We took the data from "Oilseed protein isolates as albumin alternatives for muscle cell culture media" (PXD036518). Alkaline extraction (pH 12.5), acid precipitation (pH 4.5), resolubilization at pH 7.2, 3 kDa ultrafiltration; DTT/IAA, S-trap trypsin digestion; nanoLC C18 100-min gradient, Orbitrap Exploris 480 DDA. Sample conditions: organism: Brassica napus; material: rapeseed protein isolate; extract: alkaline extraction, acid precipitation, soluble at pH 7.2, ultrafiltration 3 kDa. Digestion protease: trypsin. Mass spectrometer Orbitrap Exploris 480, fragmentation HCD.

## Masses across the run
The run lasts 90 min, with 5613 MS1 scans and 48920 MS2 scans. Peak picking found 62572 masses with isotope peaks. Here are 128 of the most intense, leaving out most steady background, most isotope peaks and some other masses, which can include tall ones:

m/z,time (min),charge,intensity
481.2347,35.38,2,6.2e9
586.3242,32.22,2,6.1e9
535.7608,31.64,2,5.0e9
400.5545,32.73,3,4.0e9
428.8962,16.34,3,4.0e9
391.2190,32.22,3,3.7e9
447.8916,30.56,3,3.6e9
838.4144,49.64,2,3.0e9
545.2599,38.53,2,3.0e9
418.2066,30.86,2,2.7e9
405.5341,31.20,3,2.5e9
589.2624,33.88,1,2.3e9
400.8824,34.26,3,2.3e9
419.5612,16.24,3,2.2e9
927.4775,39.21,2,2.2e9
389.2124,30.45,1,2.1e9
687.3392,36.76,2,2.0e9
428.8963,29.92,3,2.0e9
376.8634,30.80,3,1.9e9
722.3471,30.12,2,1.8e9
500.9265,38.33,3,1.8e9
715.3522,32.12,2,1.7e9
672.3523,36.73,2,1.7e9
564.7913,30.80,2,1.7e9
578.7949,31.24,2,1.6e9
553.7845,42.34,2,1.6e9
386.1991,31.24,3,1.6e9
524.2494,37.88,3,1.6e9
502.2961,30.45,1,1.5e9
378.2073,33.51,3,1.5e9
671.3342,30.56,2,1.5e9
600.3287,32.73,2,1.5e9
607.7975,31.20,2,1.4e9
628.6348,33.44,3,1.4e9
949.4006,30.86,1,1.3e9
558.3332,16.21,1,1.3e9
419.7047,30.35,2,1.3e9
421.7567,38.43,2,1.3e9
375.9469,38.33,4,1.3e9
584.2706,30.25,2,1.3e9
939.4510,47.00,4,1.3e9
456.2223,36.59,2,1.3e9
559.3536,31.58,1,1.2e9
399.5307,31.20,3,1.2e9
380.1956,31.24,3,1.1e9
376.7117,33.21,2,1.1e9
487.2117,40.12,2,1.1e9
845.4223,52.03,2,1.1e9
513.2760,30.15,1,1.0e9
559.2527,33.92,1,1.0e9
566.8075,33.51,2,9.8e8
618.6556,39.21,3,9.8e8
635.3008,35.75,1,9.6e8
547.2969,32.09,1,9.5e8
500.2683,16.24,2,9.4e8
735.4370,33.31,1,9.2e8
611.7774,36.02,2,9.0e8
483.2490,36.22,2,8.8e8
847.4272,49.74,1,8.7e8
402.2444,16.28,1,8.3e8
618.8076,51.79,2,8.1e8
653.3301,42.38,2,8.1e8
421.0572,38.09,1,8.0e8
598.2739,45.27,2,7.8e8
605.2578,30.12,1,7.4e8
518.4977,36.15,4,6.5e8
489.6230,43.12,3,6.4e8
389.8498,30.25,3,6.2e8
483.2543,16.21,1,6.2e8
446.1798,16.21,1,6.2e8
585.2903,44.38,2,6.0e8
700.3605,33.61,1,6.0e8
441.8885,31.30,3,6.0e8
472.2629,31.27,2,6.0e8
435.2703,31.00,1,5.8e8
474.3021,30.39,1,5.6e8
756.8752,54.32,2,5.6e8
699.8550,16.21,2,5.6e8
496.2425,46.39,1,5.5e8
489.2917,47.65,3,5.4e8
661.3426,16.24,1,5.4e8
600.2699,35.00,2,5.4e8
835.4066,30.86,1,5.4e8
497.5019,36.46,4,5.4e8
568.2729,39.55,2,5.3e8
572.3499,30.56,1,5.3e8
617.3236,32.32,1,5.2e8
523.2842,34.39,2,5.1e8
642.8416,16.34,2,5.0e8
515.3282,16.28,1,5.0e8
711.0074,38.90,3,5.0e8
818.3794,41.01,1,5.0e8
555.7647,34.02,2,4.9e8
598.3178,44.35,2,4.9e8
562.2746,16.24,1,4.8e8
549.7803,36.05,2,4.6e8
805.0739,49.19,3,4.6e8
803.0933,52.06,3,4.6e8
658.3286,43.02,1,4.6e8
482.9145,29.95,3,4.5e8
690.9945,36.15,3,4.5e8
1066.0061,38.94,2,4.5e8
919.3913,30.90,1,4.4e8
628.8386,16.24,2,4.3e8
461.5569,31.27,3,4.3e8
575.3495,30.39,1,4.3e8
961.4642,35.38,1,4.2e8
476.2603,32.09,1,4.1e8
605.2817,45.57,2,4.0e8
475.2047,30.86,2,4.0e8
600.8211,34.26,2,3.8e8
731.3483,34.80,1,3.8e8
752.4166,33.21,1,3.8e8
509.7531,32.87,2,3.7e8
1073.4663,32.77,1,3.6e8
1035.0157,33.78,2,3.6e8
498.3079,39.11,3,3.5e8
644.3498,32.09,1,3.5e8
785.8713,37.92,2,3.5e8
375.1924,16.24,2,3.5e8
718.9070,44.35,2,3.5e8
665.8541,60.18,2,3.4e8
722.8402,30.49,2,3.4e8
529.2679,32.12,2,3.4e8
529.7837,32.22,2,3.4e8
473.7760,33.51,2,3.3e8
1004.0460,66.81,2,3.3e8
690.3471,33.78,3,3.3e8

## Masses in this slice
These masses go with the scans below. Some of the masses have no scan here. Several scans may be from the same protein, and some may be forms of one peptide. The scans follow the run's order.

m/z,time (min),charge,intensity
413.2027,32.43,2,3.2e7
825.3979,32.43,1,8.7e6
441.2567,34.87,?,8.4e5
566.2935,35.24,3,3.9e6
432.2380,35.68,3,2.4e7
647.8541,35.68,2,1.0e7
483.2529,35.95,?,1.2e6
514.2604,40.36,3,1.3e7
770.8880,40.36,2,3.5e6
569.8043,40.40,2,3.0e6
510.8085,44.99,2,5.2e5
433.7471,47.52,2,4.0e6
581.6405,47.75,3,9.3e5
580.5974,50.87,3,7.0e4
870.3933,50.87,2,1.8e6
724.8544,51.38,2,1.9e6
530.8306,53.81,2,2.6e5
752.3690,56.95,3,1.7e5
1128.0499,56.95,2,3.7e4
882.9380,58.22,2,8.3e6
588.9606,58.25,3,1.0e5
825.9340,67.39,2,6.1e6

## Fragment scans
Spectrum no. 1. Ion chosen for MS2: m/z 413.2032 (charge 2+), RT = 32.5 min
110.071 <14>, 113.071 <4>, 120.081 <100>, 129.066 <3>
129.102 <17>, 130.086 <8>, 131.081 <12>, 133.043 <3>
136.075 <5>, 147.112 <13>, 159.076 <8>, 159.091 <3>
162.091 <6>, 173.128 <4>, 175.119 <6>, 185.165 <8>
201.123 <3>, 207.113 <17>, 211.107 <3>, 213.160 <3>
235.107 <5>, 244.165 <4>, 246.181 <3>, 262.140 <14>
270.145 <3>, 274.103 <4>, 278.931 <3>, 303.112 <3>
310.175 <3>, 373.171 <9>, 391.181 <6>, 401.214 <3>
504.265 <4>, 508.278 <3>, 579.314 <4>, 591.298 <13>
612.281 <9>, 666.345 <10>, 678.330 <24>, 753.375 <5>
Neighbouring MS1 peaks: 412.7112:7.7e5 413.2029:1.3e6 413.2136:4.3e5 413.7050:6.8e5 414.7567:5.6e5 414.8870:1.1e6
Peptide matches:
* FSSLEDK	99%
Source protein: MATH domain-containing protein (HID58_031967, A0ABQ8BWT5)
Peak assignments: 120.081 = Imm-F | 678.330 = y6 | 129.102 = y1-18 | 207.113 = a2 | 262.140 = y2 | 591.298 = y5 | 147.112 = y1 | 373.171 = y3-18 | 130.086 = y1-17 | 391.181 = y3 | 235.107 = b2 | 173.128 = int. SL-28 | 504.265 = y4 | 201.123 = int. SL

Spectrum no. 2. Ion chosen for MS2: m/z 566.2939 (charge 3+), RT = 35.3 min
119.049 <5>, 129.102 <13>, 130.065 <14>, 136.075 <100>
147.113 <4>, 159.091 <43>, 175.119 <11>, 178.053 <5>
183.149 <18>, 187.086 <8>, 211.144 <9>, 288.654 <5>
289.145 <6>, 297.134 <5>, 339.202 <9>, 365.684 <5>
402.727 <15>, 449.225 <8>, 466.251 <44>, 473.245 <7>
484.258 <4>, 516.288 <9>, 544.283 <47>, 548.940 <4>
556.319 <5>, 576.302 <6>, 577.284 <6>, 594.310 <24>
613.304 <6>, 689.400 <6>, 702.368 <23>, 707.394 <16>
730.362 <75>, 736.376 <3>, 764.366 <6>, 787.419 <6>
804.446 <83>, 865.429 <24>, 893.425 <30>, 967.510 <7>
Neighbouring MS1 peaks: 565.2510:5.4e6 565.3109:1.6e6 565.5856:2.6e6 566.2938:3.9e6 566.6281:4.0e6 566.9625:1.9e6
Peptide matches:
* RASSAAWYPIQPGHR	99%
Source protein: MATH domain-containing protein (HID58_031967, A0ABQ8BWT5)
Peak assignments: 136.075 = Imm-Y | 804.446 = y7 | 730.362 = b7 | 544.283 = b6 | 466.251 = y4 | 159.091 = Imm-W | 893.425 = b8 | 865.429 = a8 | 594.310 = y5 | 702.368 = a7 | 183.149 = int. PI-28 | 707.394 = y6 | 402.727 = y7^2 | 175.119 = y1 | 516.288 = a6 | 339.202 = int. PIQ | 211.144 = int. PI | 449.225 = y4-17 | 967.510 = y8 | 473.245 = b5 | 787.419 = y7-17 | 577.284 = y5-17 | 289.145 = y5-17^2 | 365.684 = b7^2 | 484.258 = y8^2

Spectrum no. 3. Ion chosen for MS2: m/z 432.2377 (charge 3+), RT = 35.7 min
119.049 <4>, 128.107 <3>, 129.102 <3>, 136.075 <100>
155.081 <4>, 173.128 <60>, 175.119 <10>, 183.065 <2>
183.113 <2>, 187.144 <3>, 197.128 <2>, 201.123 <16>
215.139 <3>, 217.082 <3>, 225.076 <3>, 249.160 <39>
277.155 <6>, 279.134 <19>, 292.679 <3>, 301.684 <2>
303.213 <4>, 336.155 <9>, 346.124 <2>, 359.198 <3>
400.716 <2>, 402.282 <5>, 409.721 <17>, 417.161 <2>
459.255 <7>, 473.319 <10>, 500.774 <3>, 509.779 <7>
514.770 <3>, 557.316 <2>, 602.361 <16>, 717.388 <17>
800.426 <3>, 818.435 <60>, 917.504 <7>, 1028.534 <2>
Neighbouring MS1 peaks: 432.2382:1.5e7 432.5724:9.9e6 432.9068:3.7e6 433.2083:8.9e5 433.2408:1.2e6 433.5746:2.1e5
Peptide matches:
* YLTVTDEAVKR	99%
Source protein: MATH domain-containing protein (HID58_031967, A0ABQ8BWT5)
Peak assignments: 136.075 = Imm-Y | 818.435 = y7 | 173.128 = int. TV-28 | 249.160 = a2 | 409.721 = y7^2 | 717.388 = y6 | 602.361 = y5 | 201.123 = int. TV | 175.119 = y1 | 473.319 = y4 | 917.504 = y8 | 459.255 = y8^2 | 509.779 = y9^2 | 277.155 = b2 | 402.282 = y3 | 303.213 = y2 | 500.774 = y9-18^2 | 217.082 = int. TD | 187.144 = int. LT-28 | 292.679 = y5-18^2 | 215.139 = int. LT | 359.198 = y6^2 | 800.426 = y7-18 | 183.113 = int. TV-18 | 400.716 = y7-18^2 | 197.128 = int. LT-18 | 301.684 = y5^2 | 417.161 = int. TDEA | 346.124 = int. TDE | 557.316 = y10-18^2

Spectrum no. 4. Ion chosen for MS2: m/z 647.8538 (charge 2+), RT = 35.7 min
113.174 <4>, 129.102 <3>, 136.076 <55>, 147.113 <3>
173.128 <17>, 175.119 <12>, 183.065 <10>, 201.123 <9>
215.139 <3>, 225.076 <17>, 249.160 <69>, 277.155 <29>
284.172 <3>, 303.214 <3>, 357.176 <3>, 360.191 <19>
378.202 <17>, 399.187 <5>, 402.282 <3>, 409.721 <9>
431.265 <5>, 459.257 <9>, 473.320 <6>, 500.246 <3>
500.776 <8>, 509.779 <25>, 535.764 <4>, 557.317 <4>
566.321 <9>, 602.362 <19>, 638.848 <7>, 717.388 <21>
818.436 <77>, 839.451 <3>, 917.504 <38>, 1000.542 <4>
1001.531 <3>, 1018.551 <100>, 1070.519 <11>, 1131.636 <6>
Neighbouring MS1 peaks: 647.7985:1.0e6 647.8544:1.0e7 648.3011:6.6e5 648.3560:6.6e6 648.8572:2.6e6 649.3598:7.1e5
Same neutral mass as scan 3, in a different charge state and at about the same time. Shared peaks include that scan's y4, y5, y6, y7, y7^2, y8, y8^2 and y9^2.
Peptide matches:
* YLTVTDEAVKR	99%
Source protein: MATH domain-containing protein (HID58_031967, A0ABQ8BWT5)
Peak assignments: 1018.551 = y9 | 818.436 = y7 | 249.160 = a2 | 136.076 = Imm-Y | 917.504 = y8 | 277.155 = b2 | 509.779 = y9^2 | 717.388 = y6 | 360.191 = b3-18 | 602.362 = y5 | 173.128 = int. TV-28 | 378.202 = b3 | 175.119 = y1 | 566.321 = y10^2 | 409.721 = y7^2 | 201.123 = int. TV | 459.257 = y8^2 | 500.776 = y9-18^2 | 638.848 = parent-18^2 | 473.320 = y4 | 1131.636 = y10 | 1000.542 = y9-18 | 557.317 = y10-18^2 | 303.214 = y2 | 215.139 = int. LT | 1001.531 = y9-17 | 402.282 = y3

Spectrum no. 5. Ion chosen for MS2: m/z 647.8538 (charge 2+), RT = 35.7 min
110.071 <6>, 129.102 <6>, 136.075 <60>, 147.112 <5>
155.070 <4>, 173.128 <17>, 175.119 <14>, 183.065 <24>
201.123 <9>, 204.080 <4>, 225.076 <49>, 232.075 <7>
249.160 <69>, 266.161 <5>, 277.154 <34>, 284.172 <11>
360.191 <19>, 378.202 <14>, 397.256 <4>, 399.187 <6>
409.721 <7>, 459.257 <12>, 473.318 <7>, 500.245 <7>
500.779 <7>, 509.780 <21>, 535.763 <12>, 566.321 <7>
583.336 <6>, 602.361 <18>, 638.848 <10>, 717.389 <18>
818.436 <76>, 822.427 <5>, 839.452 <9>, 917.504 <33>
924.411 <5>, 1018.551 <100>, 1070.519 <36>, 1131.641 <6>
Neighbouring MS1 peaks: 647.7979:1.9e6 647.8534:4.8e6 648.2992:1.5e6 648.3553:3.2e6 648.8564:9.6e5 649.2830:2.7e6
Same precursor as scan 4 and at about the same time. Shared peaks include that scan's y7, y7^2, y8, y8^2, y9, y9^2, y10 and y10^2.
Peptide matches:
* YLTVTDEAVKR	99%
Source protein: MATH domain-containing protein (HID58_031967, A0ABQ8BWT5)
Peak assignments: 1018.551 = y9 | 818.436 = y7 | 249.160 = a2 | 136.075 = Imm-Y | 277.154 = b2 | 917.504 = y8 | 509.780 = y9^2 | 360.191 = b3-18 | 717.389 = y6 | 602.361 = y5 | 173.128 = int. TV-28 | 378.202 = b3 | 175.119 = y1 | 459.257 = y8^2 | 638.848 = parent-18^2 | 201.123 = int. TV | 409.721 = y7^2 | 566.321 = y10^2 | 500.779 = y9-18^2 | 473.318 = y4 | 1131.641 = y10

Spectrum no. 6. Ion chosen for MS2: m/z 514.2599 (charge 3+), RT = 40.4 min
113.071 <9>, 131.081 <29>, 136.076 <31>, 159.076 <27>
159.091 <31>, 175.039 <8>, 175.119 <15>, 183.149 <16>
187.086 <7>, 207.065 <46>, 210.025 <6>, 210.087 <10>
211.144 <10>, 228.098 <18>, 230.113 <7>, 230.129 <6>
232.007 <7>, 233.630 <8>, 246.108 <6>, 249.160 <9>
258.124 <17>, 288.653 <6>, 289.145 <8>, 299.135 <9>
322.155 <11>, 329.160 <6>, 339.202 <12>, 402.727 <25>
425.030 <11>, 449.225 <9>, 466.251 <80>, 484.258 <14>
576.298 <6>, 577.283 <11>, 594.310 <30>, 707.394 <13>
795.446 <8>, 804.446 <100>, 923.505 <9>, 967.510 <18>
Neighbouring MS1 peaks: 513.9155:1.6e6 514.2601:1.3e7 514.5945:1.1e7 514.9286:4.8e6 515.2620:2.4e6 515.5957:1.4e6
Relative to scan 2, this peptide measures about 156.10 Da lighter. Shared peaks include that scan's y1, y4, y5, y6, y7, y7^2, y8 and y8^2.
Peptide matches:
* ASSAAWYPIQPGHR	99%
Source protein: MATH domain-containing protein (HID58_031967, A0ABQ8BWT5)
Peak assignments: 804.446 = y7 | 466.251 = y4 | 136.076 = Imm-Y | 159.091 = Imm-W | 594.310 = y5 | 131.081 = a2 | 159.076 = b2 | 402.727 = y7^2 | 967.510 = y8 | 228.098 = b3-18 | 258.124 = int. AW | 183.149 = int. PI-28 | 175.119 = y1 | 484.258 = y8^2 | 707.394 = y6 | 339.202 = int. PIQ | 577.283 = y5-17 | 211.144 = int. PI | 299.135 = b4-18 | 449.225 = y4-17 | 289.145 = y5-17^2 | 233.630 = y4^2 | 230.113 = int. SAA | 230.129 = int. AW-28 | 246.108 = b3 | 329.160 = int. AAW

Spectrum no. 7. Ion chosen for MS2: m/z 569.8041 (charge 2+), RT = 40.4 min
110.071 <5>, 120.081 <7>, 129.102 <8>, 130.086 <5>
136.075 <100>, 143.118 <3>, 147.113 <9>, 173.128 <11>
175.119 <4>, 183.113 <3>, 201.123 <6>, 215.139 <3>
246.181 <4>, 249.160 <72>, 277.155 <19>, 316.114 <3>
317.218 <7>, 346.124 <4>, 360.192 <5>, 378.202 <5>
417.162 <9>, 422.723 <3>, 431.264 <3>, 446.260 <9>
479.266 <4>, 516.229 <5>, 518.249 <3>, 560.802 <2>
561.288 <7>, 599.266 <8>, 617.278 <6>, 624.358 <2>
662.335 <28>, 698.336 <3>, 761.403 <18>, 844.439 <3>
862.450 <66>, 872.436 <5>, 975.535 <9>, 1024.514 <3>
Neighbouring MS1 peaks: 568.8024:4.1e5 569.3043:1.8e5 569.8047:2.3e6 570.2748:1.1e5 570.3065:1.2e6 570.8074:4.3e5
Compared with scan 3, the neutral mass is about 156.10 Da lighter. The peaks in common include that scan's b2. Moved by the same mass: that scan's y2 to 147.113 (y1 here), y3 to 246.181 (y2 here), y4 to 317.218 (y3 here), y5 to 446.260 (y4 here), y6 to 561.288 (y5 here).
Peptide matches:
* YLTVTDEAVK	99%
Source protein: MATH domain-containing protein (HID58_031967, A0ABQ8BWT5)
Peak assignments: 136.075 = Imm-Y | 249.160 = a2 | 862.450 = y8 | 662.335 = y6 | 277.155 = b2 | 761.403 = y7 | 173.128 = int. TV-28 | 147.113 = y1 | 446.260 = y4 | 975.535 = y9 | 417.162 = int. TDEA | 129.102 = y1-18 | 317.218 = y3 | 561.288 = y5 | 201.123 = int. TV | 360.192 = b3-18 | 378.202 = b3 | 130.086 = y1-17 | 246.181 = y2 | 346.124 = int. TDE | 479.266 = y9-18^2 | 183.113 = int. TV-18 | 316.114 = int. DEA | 844.439 = y8-18 | 215.139 = int. LT | 422.723 = y8-18^2 | 560.802 = parent-18^2

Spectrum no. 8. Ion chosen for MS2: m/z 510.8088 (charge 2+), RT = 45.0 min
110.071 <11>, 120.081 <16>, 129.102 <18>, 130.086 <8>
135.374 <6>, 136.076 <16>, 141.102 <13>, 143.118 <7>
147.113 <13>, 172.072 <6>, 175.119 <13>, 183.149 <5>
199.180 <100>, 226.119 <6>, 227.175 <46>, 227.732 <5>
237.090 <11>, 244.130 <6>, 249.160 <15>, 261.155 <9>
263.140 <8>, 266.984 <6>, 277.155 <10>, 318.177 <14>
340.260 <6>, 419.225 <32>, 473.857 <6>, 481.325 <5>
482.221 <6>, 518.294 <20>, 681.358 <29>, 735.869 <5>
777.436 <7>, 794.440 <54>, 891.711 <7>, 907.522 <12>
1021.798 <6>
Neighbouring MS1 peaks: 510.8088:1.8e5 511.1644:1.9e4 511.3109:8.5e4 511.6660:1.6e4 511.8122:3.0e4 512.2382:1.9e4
Peptide matches:
* LILYVTGNK	99%
Source protein: MATH domain-containing protein (HID58_031967, A0ABQ8BWT5)
Peak assignments: 199.180 = a2 | 794.440 = y7 | 227.175 = b2 | 419.225 = y4 | 681.358 = y6 | 518.294 = y5 | 129.102 = y1-18 | 136.076 = Imm-Y | 249.160 = int. LY-28 | 318.177 = y3 | 147.113 = y1 | 907.522 = y8 | 277.155 = int. LY | 261.155 = y2 | 130.086 = y1-17 | 263.140 = int. YV | 340.260 = b3 | 172.072 = int. GN | 244.130 = y2-17

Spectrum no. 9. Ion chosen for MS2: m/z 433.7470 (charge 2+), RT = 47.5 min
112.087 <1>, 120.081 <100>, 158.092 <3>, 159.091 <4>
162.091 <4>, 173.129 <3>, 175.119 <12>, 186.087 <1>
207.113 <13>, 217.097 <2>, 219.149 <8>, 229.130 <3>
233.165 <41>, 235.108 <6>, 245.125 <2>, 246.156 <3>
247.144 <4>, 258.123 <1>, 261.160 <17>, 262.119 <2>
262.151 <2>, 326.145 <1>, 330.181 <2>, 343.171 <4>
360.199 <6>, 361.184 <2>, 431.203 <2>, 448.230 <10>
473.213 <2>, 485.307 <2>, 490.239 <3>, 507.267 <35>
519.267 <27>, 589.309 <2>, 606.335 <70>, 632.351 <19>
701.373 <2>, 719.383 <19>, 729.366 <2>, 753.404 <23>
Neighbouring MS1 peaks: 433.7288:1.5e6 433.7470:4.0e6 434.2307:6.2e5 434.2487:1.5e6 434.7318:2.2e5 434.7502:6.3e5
Peptide matches:
* LFVFNAR	99%
Source protein: MATH domain-containing protein (HID58_031967, A0ABQ8BWT5)
Peak assignments: 120.081 = Imm-F | 606.335 = y5 | 233.165 = a2 | 507.267 = y4 | 753.404 = y6 | 261.160 = b2 | 175.119 = y1 | 219.149 = int. FV-28 | 360.199 = y3 | 343.171 = y3-17 | 247.144 = int. FV | 490.239 = y4-17 | 158.092 = y1-17 | 246.156 = y2 | 229.130 = y2-17 | 361.184 = int. VFN | 589.309 = y5-17 | 262.119 = int. FN | 112.087 = Imm-R-17 | 186.087 = int. NA

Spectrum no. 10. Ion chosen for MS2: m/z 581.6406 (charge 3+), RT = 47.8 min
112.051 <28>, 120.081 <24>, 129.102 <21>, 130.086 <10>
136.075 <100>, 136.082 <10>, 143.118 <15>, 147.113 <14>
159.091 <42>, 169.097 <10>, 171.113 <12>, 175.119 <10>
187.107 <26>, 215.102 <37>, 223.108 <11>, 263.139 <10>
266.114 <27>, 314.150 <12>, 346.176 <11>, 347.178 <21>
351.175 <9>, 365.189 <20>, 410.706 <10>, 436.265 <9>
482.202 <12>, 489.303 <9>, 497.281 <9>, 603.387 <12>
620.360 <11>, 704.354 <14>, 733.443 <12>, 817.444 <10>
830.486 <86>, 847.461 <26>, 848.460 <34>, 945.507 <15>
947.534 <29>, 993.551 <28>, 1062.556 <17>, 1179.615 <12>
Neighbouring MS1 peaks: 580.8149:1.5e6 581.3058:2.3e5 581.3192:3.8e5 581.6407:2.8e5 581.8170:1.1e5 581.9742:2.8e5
Peptide matches:
* LGYSAAWYPIRPGYK selected as M+1	99%
Source protein: MATH domain-containing protein (HID58_031967, A0ABQ8BWT5)
Peak assignments: 136.075 = Imm-Y | 830.486 = y7 | 159.091 = Imm-W | 993.551 = y8 | 129.102 = y1-18 | 143.118 = a2 | 147.113 = y1 | 171.113 = b2 | 733.443 = y6 | 1179.615 = y9 | 620.360 = y5 | 130.086 = y1-17 | 497.281 = y8^2

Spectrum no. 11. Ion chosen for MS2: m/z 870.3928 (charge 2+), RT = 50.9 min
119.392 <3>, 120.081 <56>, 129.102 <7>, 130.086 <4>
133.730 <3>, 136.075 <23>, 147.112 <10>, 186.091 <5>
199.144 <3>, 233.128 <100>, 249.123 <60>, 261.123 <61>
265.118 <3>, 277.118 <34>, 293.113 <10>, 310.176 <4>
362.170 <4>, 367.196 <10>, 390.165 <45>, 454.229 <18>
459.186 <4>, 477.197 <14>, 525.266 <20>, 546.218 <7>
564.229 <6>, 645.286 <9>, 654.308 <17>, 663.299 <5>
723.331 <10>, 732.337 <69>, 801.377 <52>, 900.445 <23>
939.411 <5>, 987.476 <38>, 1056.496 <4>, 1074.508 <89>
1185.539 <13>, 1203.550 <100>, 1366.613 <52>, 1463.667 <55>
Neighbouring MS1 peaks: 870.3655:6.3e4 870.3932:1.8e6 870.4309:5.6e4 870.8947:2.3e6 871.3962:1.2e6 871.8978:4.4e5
Peptide matches:
* FEPYESSVFEASGYK	99%
Source protein: MATH domain-containing protein (HID58_031967, A0ABQ8BWT5)
Peak assignments: 233.128 = int. PY-28 | 1203.550 = y11 | 1074.508 = y10 | 732.337 = y13^2 | 261.123 = int. PY | 249.123 = a2 | 120.081 = Imm-F | 1463.667 = y13 | 1366.613 = y12 | 801.377 = y7 | 390.165 = int. EPY | 987.476 = y9 | 277.118 = b2 | 136.075 = Imm-Y | 900.445 = y8 | 525.266 = y5 | 454.229 = y4 | 654.308 = y6 | 477.197 = int. PYES | 1185.539 = y11-18 | 147.112 = y1 | 723.331 = y13-18^2 | 293.113 = int. YE | 367.196 = y3 | 129.102 = y1-18 | 564.229 = int. PYESS | 939.411 = b8 | 663.299 = int. PYESSV | 130.086 = y1-17 | 310.176 = y2 | 1056.496 = y10-18 | 265.118 = int. YE-28

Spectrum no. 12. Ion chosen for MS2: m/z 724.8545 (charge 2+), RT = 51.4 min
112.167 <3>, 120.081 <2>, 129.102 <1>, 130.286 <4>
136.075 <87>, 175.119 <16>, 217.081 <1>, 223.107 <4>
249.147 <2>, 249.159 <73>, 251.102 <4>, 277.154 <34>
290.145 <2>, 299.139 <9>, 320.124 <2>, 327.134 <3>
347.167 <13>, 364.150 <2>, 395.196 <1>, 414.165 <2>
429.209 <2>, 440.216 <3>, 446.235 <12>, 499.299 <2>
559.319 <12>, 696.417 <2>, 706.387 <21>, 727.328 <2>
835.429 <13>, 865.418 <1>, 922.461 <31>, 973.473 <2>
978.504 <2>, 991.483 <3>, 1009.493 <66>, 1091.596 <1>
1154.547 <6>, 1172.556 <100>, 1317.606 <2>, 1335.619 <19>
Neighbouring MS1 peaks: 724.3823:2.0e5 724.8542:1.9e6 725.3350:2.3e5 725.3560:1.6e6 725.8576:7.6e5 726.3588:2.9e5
Peptide matches:
* IYYSSEFLVGDR	99%
Source protein: MATH domain-containing protein (HID58_031967, A0ABQ8BWT5)
Peak assignments: 1172.556 = y10 | 136.075 = Imm-Y | 249.159 = a2 | 1009.493 = y9 | 277.154 = b2 | 922.461 = y8 | 706.387 = y6 | 1335.619 = y11 | 175.119 = y1 | 835.429 = y7 | 347.167 = y3 | 559.319 = y5 | 446.235 = y4 | 299.139 = int. YY-28 | 1154.547 = y10-18 | 251.102 = int. YS | 223.107 = int. YS-28 | 327.134 = int. YY | 991.483 = y9-18 | 440.216 = b3 | 290.145 = y2 | 120.081 = Imm-F | 364.150 = int. SEF | 429.209 = y4-17 | 414.165 = int. YYS | 1317.606 = y11-18 | 217.081 = int. SE

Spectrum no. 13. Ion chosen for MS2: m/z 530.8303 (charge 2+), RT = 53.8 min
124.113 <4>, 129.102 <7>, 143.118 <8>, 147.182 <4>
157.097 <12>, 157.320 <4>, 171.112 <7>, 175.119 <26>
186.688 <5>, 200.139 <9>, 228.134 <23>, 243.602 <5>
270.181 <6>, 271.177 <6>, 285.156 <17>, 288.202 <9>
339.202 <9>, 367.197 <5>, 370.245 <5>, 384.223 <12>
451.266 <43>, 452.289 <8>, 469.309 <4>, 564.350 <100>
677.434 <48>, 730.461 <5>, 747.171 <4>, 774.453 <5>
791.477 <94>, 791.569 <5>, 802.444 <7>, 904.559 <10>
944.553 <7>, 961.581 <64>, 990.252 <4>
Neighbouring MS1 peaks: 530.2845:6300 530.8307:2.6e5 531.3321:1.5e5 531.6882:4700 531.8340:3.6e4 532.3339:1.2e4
Peptide matches:
* VGLNIIYIR	99%
Source protein: MATH domain-containing protein (HID58_031967, A0ABQ8BWT5)
Peak assignments: 564.350 = y4 | 791.477 = y6 | 961.581 = y8 | 677.434 = y5 | 451.266 = y3 | 175.119 = y1 | 228.134 = int. LN | 285.156 = int. GLN | 157.097 = b2 | 384.223 = b4 | 904.559 = y7 | 200.139 = int. LN-28 | 288.202 = y2 | 143.118 = int. GL-28 | 129.102 = a2 | 171.112 = int. GL | 944.553 = y8-17 | 271.177 = y2-17 | 270.181 = b3 | 774.453 = y6-17 | 367.197 = b4-17

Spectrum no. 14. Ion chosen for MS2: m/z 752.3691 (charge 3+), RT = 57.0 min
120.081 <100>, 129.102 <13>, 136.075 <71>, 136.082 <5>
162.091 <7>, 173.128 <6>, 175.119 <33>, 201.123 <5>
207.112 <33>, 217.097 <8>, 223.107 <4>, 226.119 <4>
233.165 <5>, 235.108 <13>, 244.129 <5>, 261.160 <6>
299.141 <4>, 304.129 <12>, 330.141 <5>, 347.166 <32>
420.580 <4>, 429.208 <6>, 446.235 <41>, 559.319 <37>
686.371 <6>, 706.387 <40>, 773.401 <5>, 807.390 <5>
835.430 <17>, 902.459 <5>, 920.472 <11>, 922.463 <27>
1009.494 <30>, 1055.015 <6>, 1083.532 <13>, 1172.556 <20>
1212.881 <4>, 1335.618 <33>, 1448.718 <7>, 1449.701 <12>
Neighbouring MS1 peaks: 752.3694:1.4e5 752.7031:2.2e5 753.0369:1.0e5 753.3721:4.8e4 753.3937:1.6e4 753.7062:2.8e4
Compared with scan 12, the neutral mass is about 806.39 Da heavier. Recurring here: that scan's y4, y5, y6, y7, y8, y9, y10 and y11. Shifted by that mass: scan 12's b2 to 1083.532 (b9 here).
Peptide matches:
* FSSLEDKIYYSSEFLVGDR	99%
Source protein: MATH domain-containing protein (HID58_031967, A0ABQ8BWT5)
Peak assignments: 120.081 = Imm-F | 136.075 = Imm-Y | 446.235 = y4 | 706.387 = y6 | 559.319 = y5 | 1335.618 = y11 | 175.119 = y1 | 207.112 = a2 | 347.166 = y3 | 1009.494 = y9 | 922.463 = y8 | 1172.556 = y10 | 835.430 = y7 | 1083.532 = b9 | 235.108 = b2 | 304.129 = b3-18 | 920.472 = b8 | 217.097 = b2-18 | 261.160 = int. FL | 173.128 = int. SL-28 | 429.208 = y4-17 | 201.123 = int. SL | 233.165 = int. FL-28 | 330.141 = y3-17 | 807.390 = b7 | 902.459 = b8-18 | 244.129 = int. DK

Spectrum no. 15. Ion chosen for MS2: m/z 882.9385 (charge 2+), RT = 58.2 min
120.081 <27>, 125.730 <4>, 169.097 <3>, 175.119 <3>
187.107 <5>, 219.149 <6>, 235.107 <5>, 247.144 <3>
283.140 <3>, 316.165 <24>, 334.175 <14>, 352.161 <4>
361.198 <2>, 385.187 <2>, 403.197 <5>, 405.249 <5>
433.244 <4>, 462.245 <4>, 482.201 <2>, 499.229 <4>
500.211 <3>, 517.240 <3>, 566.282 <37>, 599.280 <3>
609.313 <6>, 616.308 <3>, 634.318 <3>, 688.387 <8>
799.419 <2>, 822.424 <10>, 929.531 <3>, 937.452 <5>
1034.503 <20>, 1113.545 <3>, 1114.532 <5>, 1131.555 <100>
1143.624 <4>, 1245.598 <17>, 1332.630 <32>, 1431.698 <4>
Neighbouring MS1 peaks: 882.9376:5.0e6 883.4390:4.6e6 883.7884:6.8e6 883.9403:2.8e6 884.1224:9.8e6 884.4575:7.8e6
Peptide matches:
* VSFVSNPPDNVFTWR	99%
Source protein: MATH domain-containing protein (HID58_031967, A0ABQ8BWT5)
Peak assignments: 1131.555 = y9 | 566.282 = y9^2 | 1332.630 = y11 | 120.081 = Imm-F | 316.165 = b3-18 | 1034.503 = y8 | 1245.598 = y10 | 334.175 = b3 | 822.424 = y6 | 609.313 = y4 | 219.149 = int. FV-28 | 937.452 = y7 | 187.107 = b2 | 405.249 = a4 | 235.107 = int. SF | 1114.532 = y9-17 | 1431.698 = y12 | 433.244 = b4 | 462.245 = y3 | 175.119 = y1 | 169.097 = b2-18 | 247.144 = int. FV | 634.318 = b6 | 616.308 = b6-18 | 1113.545 = y9-18 | 361.198 = y2

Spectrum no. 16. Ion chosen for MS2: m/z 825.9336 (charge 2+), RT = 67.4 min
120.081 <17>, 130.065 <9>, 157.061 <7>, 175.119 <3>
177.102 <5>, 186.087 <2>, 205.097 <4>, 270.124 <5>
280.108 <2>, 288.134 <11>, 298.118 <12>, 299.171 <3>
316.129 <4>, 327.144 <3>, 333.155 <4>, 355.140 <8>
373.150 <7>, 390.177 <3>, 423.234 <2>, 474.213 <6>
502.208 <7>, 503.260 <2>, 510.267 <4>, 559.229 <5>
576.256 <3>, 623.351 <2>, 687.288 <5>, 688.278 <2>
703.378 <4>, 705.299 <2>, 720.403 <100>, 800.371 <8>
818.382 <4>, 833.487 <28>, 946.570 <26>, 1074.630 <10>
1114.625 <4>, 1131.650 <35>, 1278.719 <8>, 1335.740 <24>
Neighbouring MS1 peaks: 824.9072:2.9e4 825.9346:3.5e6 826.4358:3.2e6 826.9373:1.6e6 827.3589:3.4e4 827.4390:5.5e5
Peptide matches:
* EWGFGQLIPLSTFR	99%
Source protein: MATH domain-containing protein (HID58_031967, A0ABQ8BWT5)
Peak assignments: 720.403 = y6 | 1131.650 = y10 | 833.487 = y7 | 946.570 = y8 | 1335.740 = y12 | 120.081 = Imm-F | 298.118 = b2-18 | 288.134 = a2 | 1074.630 = y9 | 1278.719 = y11 | 355.140 = b3-18 | 800.371 = b7-18 | 373.150 = b3 | 502.208 = b4-18 | 559.229 = b5-18 | 687.288 = b6-18 | 177.102 = int. GF-28 | 703.378 = y6-17 | 333.155 = int. FGQ | 510.267 = y4 | 818.382 = b7 | 316.129 = b2 | 1114.625 = y10-17 | 205.097 = int. GF | 175.119 = y1 | 299.171 = int. GQL | 390.177 = int. GFGQ | 423.234 = y3 | 186.087 = int. GQ | 623.351 = y5 | 688.278 = b6-17 | 705.299 = b6

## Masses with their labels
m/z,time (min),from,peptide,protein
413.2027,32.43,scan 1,FSSLEDK,MATH domain-containing protein (A0ABQ8BWT5)
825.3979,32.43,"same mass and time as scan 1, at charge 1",FSSLEDK,MATH domain-containing protein (A0ABQ8BWT5)
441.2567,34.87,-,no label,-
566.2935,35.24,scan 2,RASSAAWYPIQPGHR,MATH domain-containing protein (A0ABQ8BWT5)
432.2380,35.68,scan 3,YLTVTDEAVKR,MATH domain-containing protein (A0ABQ8BWT5)
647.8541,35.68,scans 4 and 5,YLTVTDEAVKR,MATH domain-containing protein (A0ABQ8BWT5)
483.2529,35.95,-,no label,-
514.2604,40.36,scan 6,ASSAAWYPIQPGHR,MATH domain-containing protein (A0ABQ8BWT5)
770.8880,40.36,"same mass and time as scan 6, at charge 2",ASSAAWYPIQPGHR,MATH domain-containing protein (A0ABQ8BWT5)
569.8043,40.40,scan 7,YLTVTDEAVK,MATH domain-containing protein (A0ABQ8BWT5)
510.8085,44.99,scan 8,LILYVTGNK,MATH domain-containing protein (A0ABQ8BWT5)
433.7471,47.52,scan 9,LFVFNAR,MATH domain-containing protein (A0ABQ8BWT5)
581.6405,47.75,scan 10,LGYSAAWYPIRPGYK selected as M+1,MATH domain-containing protein (A0ABQ8BWT5)
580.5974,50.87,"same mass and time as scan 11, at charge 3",FEPYESSVFEASGYK,MATH domain-containing protein (A0ABQ8BWT5)
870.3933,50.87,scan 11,FEPYESSVFEASGYK,MATH domain-containing protein (A0ABQ8BWT5)
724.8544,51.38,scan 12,IYYSSEFLVGDR,MATH domain-containing protein (A0ABQ8BWT5)
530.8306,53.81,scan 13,VGLNIIYIR,MATH domain-containing protein (A0ABQ8BWT5)
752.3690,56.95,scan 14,FSSLEDKIYYSSEFLVGDR,MATH domain-containing protein (A0ABQ8BWT5)
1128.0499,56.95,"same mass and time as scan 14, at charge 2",FSSLEDKIYYSSEFLVGDR,MATH domain-containing protein (A0ABQ8BWT5)
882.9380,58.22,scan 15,VSFVSNPPDNVFTWR,MATH domain-containing protein (A0ABQ8BWT5)
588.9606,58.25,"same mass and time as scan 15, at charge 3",VSFVSNPPDNVFTWR,MATH domain-containing protein (A0ABQ8BWT5)
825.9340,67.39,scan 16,EWGFGQLIPLSTFR,MATH domain-containing protein (A0ABQ8BWT5)

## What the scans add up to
- Scans 1, 2, 3, 4, 5, 6, 7, 8, 9, 10, 11, 12, 13, 14, 15 and 16: 14 peptides of MATH domain-containing protein (HID58_031967, A0ABQ8BWT5). These scans cover residues 297-320, 399-413, 416-424, 456-462, 466-476, 483-496, 526-540, 544-562 and 617-631 of its 673 residues.